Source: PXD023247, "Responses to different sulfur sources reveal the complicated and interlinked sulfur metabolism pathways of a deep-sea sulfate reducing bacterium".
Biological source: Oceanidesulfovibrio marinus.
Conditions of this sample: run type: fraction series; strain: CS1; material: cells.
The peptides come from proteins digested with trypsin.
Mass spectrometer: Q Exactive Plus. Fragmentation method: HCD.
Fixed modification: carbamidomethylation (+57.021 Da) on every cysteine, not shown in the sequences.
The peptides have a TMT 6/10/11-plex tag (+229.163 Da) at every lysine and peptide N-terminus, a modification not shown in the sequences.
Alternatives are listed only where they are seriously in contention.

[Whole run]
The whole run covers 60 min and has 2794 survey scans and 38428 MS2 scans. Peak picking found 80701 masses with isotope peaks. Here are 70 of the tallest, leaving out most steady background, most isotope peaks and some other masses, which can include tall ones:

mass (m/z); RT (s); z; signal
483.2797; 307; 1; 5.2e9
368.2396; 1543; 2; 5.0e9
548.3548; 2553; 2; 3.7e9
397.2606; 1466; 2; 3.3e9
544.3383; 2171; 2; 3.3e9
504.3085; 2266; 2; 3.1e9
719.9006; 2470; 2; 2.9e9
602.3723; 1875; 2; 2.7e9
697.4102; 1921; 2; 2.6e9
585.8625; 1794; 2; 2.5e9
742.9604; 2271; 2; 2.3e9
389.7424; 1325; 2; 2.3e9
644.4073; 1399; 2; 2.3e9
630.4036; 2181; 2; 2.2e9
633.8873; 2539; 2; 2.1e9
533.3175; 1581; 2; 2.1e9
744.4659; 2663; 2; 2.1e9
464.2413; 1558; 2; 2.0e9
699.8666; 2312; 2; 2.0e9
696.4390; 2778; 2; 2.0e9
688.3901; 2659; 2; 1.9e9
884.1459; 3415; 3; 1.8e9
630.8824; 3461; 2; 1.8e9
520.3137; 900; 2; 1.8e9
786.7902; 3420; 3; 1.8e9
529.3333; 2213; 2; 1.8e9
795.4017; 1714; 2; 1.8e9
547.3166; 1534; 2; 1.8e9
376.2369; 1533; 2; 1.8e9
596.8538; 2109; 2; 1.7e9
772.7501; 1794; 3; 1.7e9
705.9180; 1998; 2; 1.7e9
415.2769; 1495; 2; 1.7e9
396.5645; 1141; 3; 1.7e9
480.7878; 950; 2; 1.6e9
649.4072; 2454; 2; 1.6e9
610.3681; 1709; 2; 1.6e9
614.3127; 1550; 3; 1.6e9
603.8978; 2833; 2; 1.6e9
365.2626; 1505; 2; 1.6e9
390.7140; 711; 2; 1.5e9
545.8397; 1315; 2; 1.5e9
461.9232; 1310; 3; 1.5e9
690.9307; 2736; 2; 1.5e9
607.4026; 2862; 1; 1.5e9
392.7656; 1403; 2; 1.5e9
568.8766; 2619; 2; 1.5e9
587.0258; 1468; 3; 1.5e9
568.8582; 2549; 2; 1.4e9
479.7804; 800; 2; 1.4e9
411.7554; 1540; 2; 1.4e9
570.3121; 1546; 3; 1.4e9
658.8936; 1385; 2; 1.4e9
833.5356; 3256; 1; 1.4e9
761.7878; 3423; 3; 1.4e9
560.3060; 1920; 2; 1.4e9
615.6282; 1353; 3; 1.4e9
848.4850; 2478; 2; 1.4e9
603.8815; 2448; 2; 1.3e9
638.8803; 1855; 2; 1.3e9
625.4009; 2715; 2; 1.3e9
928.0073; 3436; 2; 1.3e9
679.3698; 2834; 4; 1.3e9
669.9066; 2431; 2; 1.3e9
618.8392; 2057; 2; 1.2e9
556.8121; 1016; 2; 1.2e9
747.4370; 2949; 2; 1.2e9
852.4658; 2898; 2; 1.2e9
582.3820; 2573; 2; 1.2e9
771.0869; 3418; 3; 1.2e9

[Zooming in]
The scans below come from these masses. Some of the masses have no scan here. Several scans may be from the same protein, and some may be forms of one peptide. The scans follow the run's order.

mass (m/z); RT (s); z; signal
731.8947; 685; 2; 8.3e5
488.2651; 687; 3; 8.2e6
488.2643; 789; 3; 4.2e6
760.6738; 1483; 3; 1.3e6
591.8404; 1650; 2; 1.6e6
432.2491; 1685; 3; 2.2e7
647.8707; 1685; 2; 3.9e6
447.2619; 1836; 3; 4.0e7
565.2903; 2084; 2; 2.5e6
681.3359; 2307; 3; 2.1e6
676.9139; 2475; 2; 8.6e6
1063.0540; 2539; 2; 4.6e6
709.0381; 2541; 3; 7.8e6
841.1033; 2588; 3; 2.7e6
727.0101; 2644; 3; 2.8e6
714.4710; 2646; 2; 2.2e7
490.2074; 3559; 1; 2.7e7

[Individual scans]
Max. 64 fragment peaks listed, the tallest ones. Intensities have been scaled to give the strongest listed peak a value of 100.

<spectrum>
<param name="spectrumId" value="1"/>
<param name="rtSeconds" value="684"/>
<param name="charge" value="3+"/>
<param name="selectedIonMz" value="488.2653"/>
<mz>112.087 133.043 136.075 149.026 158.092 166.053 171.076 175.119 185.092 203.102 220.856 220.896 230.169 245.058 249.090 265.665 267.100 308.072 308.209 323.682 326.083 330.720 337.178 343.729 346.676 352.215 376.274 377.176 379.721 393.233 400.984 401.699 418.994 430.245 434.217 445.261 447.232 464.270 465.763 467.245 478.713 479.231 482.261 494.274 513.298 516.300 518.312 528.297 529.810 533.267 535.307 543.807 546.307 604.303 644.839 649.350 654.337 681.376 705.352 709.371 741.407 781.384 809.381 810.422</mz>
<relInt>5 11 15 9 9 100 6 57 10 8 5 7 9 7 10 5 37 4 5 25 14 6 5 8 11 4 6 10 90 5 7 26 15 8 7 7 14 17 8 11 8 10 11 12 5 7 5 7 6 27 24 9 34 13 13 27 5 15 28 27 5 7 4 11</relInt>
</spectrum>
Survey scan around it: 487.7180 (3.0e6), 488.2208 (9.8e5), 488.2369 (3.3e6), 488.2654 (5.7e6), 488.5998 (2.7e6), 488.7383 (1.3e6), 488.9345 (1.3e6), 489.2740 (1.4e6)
Peptide call: RGSLDTAGVSDR
Conf.: almost certain
Protein: Small ribosomal subunit protein uS12 (rpsL, A0A6P1ZIK1)
Peak labels:
379.721: b5(2+)
175.119: y1
705.352: y7
533.267: y5
644.839: b11(2+)
604.303: y6
494.274: b8(2+)
482.261: precursor-18(3+)
377.176: y3
230.169: tag ion
543.807: b9(2+)
158.092: y1-17
465.763: b7(2+)
430.245: b6(2+)
513.298: b3-17
741.407: b5-17
112.087: imm R-17
265.665: b3(2+)

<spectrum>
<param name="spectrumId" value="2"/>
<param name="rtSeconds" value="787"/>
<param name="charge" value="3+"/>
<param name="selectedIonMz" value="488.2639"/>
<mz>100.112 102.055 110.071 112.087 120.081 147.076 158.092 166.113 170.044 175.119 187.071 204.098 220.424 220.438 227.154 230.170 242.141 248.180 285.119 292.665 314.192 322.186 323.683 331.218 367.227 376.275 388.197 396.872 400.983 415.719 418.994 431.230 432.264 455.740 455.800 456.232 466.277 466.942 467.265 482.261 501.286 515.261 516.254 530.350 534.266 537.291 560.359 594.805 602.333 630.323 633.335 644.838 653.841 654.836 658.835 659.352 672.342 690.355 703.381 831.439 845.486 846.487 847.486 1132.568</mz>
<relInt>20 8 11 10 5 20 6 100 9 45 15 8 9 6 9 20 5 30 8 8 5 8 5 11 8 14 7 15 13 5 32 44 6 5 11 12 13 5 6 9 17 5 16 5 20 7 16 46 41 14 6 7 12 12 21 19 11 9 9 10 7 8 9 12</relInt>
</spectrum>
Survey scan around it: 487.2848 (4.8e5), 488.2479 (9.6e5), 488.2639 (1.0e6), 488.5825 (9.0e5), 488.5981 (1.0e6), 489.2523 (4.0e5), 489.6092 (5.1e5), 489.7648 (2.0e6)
Peptide call: GSLDTAGVSDRR
Conf.: highly likely
Protein: Small ribosomal subunit protein uS12 (rpsL, A0A6P1ZIK1)
Peak labels:
166.113: y2(2+)
175.119: y1
431.230: y8(2+)
602.333: b4
230.170: tag ion
516.254: y4-17
1132.568: b10
672.342: y6-17
331.218: y2
112.087: imm R-17
831.439: b7
703.381: b5
482.261: precursor-18(3+)
644.838: b11(2+)
158.092: y1-17
314.192: y2-17

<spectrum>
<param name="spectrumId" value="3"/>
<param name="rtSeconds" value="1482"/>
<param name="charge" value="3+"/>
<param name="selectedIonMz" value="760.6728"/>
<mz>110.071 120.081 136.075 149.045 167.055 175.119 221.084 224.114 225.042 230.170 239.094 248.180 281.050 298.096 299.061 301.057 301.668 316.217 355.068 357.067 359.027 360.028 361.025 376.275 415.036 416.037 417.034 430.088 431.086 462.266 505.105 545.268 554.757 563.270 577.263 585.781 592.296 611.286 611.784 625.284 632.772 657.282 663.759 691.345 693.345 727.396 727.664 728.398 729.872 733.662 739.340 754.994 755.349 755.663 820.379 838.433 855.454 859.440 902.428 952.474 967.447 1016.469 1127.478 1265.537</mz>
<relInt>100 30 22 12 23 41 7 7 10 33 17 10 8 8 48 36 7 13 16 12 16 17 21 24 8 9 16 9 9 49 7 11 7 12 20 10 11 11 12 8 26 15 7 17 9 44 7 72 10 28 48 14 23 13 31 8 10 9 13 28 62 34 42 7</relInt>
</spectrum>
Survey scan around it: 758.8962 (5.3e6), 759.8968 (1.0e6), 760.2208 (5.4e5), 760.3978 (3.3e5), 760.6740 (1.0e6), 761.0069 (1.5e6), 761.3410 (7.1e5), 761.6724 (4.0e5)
Peptide call: NM(+15.99)TYFNHCFENDSTVR
Conf.: almost certain
Protein: AarF/ABC1/UbiB kinase family protein (DQK91_09495, A0A6P1ZI11)
Peak labels:
110.071: imm H
967.447: y8
462.266: y4
739.340: precursor-64(3+)
1127.478: y9
175.119: y1
1016.469: b6
230.170: tag ion
820.379: y7
120.081: imm F
952.474: b6-64
632.772: y10(2+)
136.075: imm Y
577.263: b7(2+)
657.282: b8(2+)
754.994: precursor-17(3+)
316.217: a1
902.428: b5
592.296: b3
298.096: internal HC
838.433: b5-64

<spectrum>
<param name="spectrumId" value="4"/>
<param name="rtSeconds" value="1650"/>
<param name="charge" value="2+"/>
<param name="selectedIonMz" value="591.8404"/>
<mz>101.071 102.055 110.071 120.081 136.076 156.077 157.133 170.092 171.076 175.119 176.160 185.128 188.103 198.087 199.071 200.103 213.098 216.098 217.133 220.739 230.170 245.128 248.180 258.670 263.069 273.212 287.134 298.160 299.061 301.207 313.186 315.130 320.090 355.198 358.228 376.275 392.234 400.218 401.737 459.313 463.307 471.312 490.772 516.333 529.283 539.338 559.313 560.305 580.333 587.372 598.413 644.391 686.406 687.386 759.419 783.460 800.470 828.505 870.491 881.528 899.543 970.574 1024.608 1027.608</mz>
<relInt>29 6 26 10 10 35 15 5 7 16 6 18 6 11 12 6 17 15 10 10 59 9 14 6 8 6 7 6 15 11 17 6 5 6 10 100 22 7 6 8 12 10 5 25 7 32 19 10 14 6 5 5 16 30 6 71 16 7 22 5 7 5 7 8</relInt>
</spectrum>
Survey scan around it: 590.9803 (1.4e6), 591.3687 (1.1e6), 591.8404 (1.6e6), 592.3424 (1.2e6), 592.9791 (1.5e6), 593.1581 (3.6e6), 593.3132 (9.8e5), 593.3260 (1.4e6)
Peptide call: ALLATEAAGH
Conf.: more likely than not
Protein: AarF/ABC1/UbiB kinase family protein (DQK91_09495, A0A6P1ZI11), if the peptide is right
Peak labels:
230.170: tag ion
156.077: y1
110.071: imm H
213.098: y2
301.207: b1
1027.608: b9
899.543: b7
828.505: b6
273.212: a1
102.055: imm E
598.413: b4
881.528: b7-18
970.574: b8

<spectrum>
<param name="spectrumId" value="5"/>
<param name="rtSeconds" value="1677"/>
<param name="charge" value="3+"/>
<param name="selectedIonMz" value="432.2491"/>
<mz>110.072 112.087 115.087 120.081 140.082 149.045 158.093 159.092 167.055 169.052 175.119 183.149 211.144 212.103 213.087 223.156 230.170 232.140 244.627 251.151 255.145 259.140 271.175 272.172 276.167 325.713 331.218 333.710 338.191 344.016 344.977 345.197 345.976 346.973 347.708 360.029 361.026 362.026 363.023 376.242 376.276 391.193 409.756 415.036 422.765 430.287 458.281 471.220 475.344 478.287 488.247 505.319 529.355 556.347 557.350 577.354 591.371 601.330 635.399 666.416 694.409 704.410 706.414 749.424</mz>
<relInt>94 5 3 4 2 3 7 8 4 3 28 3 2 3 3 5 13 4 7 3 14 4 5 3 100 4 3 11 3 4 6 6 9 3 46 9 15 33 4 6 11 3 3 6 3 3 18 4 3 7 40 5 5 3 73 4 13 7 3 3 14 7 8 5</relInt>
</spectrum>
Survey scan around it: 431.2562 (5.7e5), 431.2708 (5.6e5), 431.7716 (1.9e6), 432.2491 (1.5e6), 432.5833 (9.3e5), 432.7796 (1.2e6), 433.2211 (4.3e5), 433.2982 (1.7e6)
Peptide call: DLVHIPDTR
Conf.: almost certain
Protein: Uncharacterized protein (E8L03_16345, A0ABX6NL89)
Peak labels:
276.167: y2
110.072: imm H
557.350: b3
347.708: b4(2+)
488.247: y4
175.119: y1
458.281: b2
694.409: b4
230.170: tag ion
244.627: y4(2+)
158.093: y1-17
601.330: y5
345.197: b1
529.355: a3
112.087: imm R-17
223.156: internal HI-28
471.220: y4-17
259.140: y2-17
391.193: y3
666.416: a4
430.287: a2
213.087: internal PD
251.151: internal HI
183.149: internal IP-28
211.144: internal IP

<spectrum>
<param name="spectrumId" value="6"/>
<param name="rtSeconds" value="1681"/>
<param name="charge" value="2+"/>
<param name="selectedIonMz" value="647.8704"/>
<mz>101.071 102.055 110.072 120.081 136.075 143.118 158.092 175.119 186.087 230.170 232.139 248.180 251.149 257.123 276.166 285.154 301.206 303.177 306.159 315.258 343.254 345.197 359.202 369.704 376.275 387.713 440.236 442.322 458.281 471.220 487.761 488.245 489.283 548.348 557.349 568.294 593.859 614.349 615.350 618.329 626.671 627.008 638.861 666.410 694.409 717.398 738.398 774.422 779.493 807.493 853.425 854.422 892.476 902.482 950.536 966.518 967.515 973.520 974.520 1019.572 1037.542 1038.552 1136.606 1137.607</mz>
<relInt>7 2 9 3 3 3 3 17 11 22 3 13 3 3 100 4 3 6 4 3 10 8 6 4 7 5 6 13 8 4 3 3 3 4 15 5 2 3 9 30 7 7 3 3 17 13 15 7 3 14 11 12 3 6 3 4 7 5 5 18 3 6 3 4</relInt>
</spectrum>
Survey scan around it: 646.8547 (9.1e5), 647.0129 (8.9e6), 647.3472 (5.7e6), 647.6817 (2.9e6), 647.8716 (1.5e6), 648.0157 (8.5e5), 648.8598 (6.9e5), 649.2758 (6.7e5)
The same neutral mass as scan 5, in a different charge state and at about the same time. Shared peaks include scan 5's b1, b2, b3, b4, y1, y2 and y4.
Peptide call: DLVHIPDTR
Conf.: almost certain
Protein: Uncharacterized protein (E8L03_16345, A0ABX6NL89)
Peak labels:
276.166: y2
230.170: tag ion
1019.572: b7
175.119: y1
694.409: b4
557.349: b3
807.493: b5
110.072: imm H
458.281: b2
345.197: b1
471.220: y4-17
950.536: y8
488.245: y4
638.861: precursor-18(2+)
158.092: y1-17
251.149: internal HI
666.410: a4
779.493: a5

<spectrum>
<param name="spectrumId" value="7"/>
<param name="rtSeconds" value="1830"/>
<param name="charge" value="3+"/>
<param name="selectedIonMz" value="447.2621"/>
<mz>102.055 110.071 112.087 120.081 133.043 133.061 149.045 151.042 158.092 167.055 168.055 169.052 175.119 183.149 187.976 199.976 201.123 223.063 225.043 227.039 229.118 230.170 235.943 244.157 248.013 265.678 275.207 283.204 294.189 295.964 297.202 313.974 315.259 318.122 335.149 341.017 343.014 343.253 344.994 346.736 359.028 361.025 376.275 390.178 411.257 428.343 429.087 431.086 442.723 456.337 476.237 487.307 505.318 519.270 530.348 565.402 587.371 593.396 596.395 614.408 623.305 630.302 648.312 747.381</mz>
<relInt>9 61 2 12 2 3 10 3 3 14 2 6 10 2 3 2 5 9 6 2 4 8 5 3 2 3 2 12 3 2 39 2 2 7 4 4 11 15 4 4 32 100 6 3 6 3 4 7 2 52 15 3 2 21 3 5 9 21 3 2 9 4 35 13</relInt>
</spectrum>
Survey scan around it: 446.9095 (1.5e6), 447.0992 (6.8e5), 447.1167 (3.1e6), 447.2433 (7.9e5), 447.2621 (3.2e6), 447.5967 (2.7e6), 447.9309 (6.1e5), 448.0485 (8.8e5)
Peptide call: LLHVEAICR
Conf.: almost certain
Protein: Molybdopterin molybdenumtransferase (E8L03_11875, A0ABX6NIR8)
Peak labels:
110.071: imm H
456.337: b2
297.202: b3(2+)
648.312: y5
519.270: y4
593.396: b3
343.253: b1
747.381: y6
175.119: y1
102.055: imm E
230.170: tag ion
318.122: y2-17
411.257: b5(2+)
565.402: a3
201.123: internal VE-28
630.302: y5-18
346.736: b4(2+)
229.118: internal VE
335.149: y2
158.092: y1-17
428.343: a2
315.259: a1
442.723: y7(2+)
133.043: imm C(cam)
112.087: imm R-17

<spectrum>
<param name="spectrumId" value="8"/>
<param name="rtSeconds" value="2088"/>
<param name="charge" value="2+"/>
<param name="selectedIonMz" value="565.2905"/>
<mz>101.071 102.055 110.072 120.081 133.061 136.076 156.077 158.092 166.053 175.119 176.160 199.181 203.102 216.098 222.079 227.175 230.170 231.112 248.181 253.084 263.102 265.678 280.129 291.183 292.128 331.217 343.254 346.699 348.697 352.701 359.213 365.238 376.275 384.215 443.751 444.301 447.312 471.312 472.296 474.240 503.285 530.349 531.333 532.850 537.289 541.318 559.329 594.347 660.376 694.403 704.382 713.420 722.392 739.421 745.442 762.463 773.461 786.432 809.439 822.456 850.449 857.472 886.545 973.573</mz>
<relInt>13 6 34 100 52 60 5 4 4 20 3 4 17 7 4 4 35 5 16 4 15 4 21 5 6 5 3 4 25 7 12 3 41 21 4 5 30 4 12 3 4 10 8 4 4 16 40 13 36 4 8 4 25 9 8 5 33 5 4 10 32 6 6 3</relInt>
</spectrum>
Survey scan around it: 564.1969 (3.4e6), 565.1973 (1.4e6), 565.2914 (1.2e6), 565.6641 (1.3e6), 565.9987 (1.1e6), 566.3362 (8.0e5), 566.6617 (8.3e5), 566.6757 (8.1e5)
Peptide call: ELSYQFN
Conf.: almost certain
Protein: Uncharacterized protein (E8L03_16345, A0ABX6NL89)
Peak labels:
120.081: imm F
136.076: imm Y
133.061: y1
559.329: b3
230.170: tag ion
850.449: b5
722.392: b4
280.129: y2
541.318: b3-18
263.102: y2-17
101.071: imm Q
472.296: b2
359.213: b1
822.456: a5
704.382: b4-18
531.333: a3
102.055: imm E
292.128: internal YQ
331.217: a1
444.301: a2

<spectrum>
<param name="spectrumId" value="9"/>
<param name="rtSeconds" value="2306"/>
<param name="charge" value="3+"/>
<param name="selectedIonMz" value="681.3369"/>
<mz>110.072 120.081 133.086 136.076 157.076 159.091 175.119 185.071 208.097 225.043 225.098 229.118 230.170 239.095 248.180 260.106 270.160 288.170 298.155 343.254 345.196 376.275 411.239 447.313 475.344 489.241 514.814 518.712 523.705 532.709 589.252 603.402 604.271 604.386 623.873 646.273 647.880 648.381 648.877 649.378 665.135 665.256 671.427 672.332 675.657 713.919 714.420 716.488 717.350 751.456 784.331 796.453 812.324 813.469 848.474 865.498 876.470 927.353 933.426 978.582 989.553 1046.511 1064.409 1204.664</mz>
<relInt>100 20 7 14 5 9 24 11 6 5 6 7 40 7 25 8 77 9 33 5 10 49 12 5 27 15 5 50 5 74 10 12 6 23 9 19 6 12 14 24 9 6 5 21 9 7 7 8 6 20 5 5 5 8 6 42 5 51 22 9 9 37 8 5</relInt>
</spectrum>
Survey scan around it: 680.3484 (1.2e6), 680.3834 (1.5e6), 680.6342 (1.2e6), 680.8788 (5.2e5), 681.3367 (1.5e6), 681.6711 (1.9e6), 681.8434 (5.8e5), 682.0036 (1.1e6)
Peptide call: DCCFDHINFEVK
Conf.: almost certain
Protein: Uncharacterized protein (DQK91_16355, A0A6P1ZFK5)
Peak labels:
110.072: imm H
532.709: b6(2+)
927.353: b5
376.275: y1
865.498: y5
230.170: tag ion
475.344: y2
604.386: y3
751.456: y4
120.081: imm F
646.273: b8(2+)
345.196: b1
589.252: b7(2+)
675.657: precursor-17(3+)
978.582: y6
1064.409: b6
229.118: internal EV
848.474: y5-17
665.256: b3
812.324: b4
784.331: b10(2+)
523.705: b6-18(2+)

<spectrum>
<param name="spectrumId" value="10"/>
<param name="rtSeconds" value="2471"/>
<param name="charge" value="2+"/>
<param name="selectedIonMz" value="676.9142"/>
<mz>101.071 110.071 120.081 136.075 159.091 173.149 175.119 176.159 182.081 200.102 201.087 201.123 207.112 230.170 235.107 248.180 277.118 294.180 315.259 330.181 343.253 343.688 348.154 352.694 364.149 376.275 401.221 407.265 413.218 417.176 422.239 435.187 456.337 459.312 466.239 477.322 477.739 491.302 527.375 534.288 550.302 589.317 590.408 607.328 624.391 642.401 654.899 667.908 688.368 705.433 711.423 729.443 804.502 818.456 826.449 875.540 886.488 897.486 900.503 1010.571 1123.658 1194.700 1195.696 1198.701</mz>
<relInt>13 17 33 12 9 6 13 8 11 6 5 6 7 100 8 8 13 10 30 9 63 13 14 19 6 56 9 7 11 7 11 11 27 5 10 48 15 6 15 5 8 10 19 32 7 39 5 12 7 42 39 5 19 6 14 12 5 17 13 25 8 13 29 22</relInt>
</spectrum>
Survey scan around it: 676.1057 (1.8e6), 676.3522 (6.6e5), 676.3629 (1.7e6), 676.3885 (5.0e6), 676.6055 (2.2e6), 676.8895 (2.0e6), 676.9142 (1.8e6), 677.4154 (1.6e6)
Peptide call: ILADSFTK
Conf.: almost certain
Protein: Uncharacterized protein (E8L03_16345, A0ABX6NL89)
Peak labels:
230.170: tag ion
343.253: b1
376.275: y1
477.322: y2
642.401: b4
711.423: y4
120.081: imm F
315.259: a1
456.337: b2
1010.571: y7
897.486: y6
527.375: b3
826.449: y5
667.908: precursor-18(2+)
624.391: y3
459.312: y2-18

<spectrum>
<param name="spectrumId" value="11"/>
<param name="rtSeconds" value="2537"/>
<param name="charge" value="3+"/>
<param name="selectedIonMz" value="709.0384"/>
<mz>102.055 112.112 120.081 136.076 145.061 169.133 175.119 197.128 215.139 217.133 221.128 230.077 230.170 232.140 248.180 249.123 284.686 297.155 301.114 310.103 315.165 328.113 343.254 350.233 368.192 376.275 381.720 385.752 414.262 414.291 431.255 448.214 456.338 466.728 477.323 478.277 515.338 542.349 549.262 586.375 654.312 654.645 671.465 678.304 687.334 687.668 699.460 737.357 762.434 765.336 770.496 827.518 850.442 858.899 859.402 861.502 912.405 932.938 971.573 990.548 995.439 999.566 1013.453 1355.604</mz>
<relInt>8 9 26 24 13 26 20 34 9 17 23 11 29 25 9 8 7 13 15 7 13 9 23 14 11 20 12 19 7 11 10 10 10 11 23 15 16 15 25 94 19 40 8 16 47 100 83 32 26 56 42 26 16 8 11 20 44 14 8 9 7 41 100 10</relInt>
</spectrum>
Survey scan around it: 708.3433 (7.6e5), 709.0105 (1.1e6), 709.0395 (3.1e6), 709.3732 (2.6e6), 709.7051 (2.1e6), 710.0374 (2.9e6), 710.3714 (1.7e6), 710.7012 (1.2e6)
Peptide call: IATAIAGN(+0.98)GITFSETSEGR
Conf.: highly likely
Protein: Molybdopterin molybdenumtransferase (E8L03_11875, A0ABX6NIR8)
Peak labels:
1013.453: y9
586.375: b4
699.460: b5
765.336: y7
912.405: y8
770.496: b6
999.566: b9
197.128: internal IT-18
230.170: tag ion
120.081: imm F
827.518: b7
232.140: y2
549.262: y5
221.128: internal TF-28
343.254: b1
175.119: y1
678.304: y6
515.338: b3
301.114: internal AGN(+0.98)G
414.291: b2
230.077: internal GN(+0.98)G
448.214: y4
1355.604: y13
215.139: internal IT
249.123: internal TF
102.055: imm E
671.465: a5
971.573: a9
995.439: y9-18

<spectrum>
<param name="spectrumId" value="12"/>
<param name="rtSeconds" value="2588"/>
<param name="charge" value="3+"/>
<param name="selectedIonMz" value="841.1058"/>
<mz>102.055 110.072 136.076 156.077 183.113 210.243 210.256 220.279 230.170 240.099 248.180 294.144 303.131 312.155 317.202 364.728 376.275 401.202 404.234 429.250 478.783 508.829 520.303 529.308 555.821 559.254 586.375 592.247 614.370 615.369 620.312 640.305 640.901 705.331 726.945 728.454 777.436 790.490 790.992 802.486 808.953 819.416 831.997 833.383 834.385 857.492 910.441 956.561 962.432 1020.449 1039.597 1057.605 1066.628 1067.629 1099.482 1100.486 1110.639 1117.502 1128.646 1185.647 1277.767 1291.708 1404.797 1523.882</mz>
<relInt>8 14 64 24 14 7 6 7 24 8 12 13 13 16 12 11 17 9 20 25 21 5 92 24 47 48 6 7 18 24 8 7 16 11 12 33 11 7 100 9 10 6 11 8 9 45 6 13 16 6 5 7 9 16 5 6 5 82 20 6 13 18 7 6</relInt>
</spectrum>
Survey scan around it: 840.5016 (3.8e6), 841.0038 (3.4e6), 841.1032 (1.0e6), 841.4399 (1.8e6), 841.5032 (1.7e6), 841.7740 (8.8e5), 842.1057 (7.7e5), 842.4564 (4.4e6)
Peptide call: LTNGIEVTAYIPGEGHNLQEH
Conf.: almost certain
Protein: Small ribosomal subunit protein uS12 (rpsL, A0A6P1ZIK1)
Peak labels:
1117.502: y10
136.076: imm Y
559.254: y10(2+)
857.492: b6
728.454: b5
156.077: y1
615.369: b4
230.170: tag ion
1128.646: b9
1291.708: b10
110.072: imm H
956.561: b7
401.202: internal EVTA
834.385: y7
102.055: imm E
592.247: internal PGEGHN
1057.605: b8
640.305: y5
1404.797: b11
1020.449: y9
1100.486: y10-18+i
1099.482: y10-18
1110.639: b9-18
1039.597: b8-18

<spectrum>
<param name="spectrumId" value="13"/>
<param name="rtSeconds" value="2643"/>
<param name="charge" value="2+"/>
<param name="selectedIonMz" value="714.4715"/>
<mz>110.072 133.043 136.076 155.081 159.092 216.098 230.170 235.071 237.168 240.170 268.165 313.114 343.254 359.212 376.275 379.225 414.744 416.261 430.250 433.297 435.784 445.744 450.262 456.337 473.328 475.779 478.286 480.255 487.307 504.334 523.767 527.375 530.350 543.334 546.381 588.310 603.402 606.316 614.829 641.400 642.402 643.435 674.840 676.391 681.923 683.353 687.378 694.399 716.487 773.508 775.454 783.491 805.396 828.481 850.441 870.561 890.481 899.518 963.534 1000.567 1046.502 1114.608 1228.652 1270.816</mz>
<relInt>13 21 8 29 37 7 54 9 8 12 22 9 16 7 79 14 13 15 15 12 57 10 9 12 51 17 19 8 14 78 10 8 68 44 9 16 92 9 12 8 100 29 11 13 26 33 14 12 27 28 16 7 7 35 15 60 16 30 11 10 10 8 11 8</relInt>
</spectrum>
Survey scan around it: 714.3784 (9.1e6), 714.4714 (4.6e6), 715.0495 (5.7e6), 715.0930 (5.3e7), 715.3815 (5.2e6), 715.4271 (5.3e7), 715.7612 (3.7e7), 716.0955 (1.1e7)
Peptide call: LLAQQVLGK
Conf.: highly likely
Protein: Uncharacterized protein (E8L03_16345, A0ABX6NL89)
Peak labels:
376.275: y1
230.170: tag ion
773.508: y5
478.286: y7-17(2+)
343.254: b1
433.297: y2
456.337: b2
546.381: y3
527.375: b3
783.491: b5
Further peaks fit a co-eluting peptide: TFPTVDCSSCILGPK/3 at m/z 714.05, with y2 473.328, y3 530.350, y4 643.435, b5 775.454, b6 890.481

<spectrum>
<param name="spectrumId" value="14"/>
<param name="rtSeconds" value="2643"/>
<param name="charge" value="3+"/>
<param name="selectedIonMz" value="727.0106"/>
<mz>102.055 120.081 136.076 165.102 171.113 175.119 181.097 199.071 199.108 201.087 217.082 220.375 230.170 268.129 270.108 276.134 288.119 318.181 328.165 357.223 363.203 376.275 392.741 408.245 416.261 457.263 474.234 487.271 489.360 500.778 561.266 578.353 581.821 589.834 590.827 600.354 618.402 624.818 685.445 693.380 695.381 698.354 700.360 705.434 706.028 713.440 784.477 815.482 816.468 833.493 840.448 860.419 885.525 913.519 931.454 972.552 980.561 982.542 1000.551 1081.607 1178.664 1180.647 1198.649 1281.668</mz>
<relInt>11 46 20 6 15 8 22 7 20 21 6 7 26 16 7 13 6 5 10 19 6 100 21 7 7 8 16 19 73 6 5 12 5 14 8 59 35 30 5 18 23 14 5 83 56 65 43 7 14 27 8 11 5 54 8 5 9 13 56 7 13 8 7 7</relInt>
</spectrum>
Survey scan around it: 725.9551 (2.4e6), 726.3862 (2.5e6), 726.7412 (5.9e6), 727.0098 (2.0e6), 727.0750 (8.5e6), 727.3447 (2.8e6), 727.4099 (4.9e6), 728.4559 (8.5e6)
Peptide call: not identified
Part of the spectrum fits: GAELIAESPTFQSEIK/3 at m/z 726.74, with y1 376.275, b3 487.271, y2 489.360, b4 600.354, y3 618.402, y4 705.434, b5 713.440, b6 784.477, y5 833.493, b7 913.519, y6 980.561, b8 1000.551, y7 1081.607, y8 1178.664, b10 1198.649

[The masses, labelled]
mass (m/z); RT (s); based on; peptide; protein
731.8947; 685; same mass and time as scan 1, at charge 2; RGSLDTAGVSDR; rpsL
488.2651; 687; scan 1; RGSLDTAGVSDR; rpsL
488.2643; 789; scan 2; GSLDTAGVSDRR; rpsL
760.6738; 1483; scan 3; NM(+15.99)TYFNHCFENDSTVR; AarF/ABC1/UbiB kinase family protein (A0A6P1ZI11)
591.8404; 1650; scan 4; ALLATEAAGH (uncertain); AarF/ABC1/UbiB kinase family protein (A0A6P1ZI11), if the peptide is right
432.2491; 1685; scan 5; DLVHIPDTR; Uncharacterized protein (A0ABX6NL89)
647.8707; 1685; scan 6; DLVHIPDTR; Uncharacterized protein (A0ABX6NL89)
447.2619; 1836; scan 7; LLHVEAICR; Molybdopterin molybdenumtransferase (A0ABX6NIR8)
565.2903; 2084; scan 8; ELSYQFN; Uncharacterized protein (A0ABX6NL89)
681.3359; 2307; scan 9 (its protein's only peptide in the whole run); DCCFDHINFEVK; Uncharacterized protein (A0A6P1ZFK5) (rests on one peptide)
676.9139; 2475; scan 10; ILADSFTK; Uncharacterized protein (A0ABX6NL89)
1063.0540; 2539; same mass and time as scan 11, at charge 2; IATAIAGN(+0.98)GITFSETSEGR; Molybdopterin molybdenumtransferase (A0ABX6NIR8)
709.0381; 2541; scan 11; IATAIAGN(+0.98)GITFSETSEGR; Molybdopterin molybdenumtransferase (A0ABX6NIR8)
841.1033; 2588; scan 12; LTNGIEVTAYIPGEGHNLQEH; rpsL
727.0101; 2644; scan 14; unlabelled; -
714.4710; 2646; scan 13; LLAQQVLGK; Uncharacterized protein (A0ABX6NL89)
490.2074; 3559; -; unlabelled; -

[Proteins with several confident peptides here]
- Scans 1, 2 and 12: 3 peptides of Small ribosomal subunit protein uS12 (rpsL, A0A6P1ZIK1). These scans cover residues 57-77 and 99-111 of its 123 residues.
- Scans 5, 6, 8, 10 and 13: 4 peptides of Uncharacterized protein (E8L03_16345, A0ABX6NL89). These scans cover residues 86-103 and 118-132 of its 297 residues.
- Scans 7 and 11: 2 peptides of Molybdopterin molybdenumtransferase (E8L03_11875, A0ABX6NIR8). These scans cover residues 72-90 and 149-157 of its 341 residues.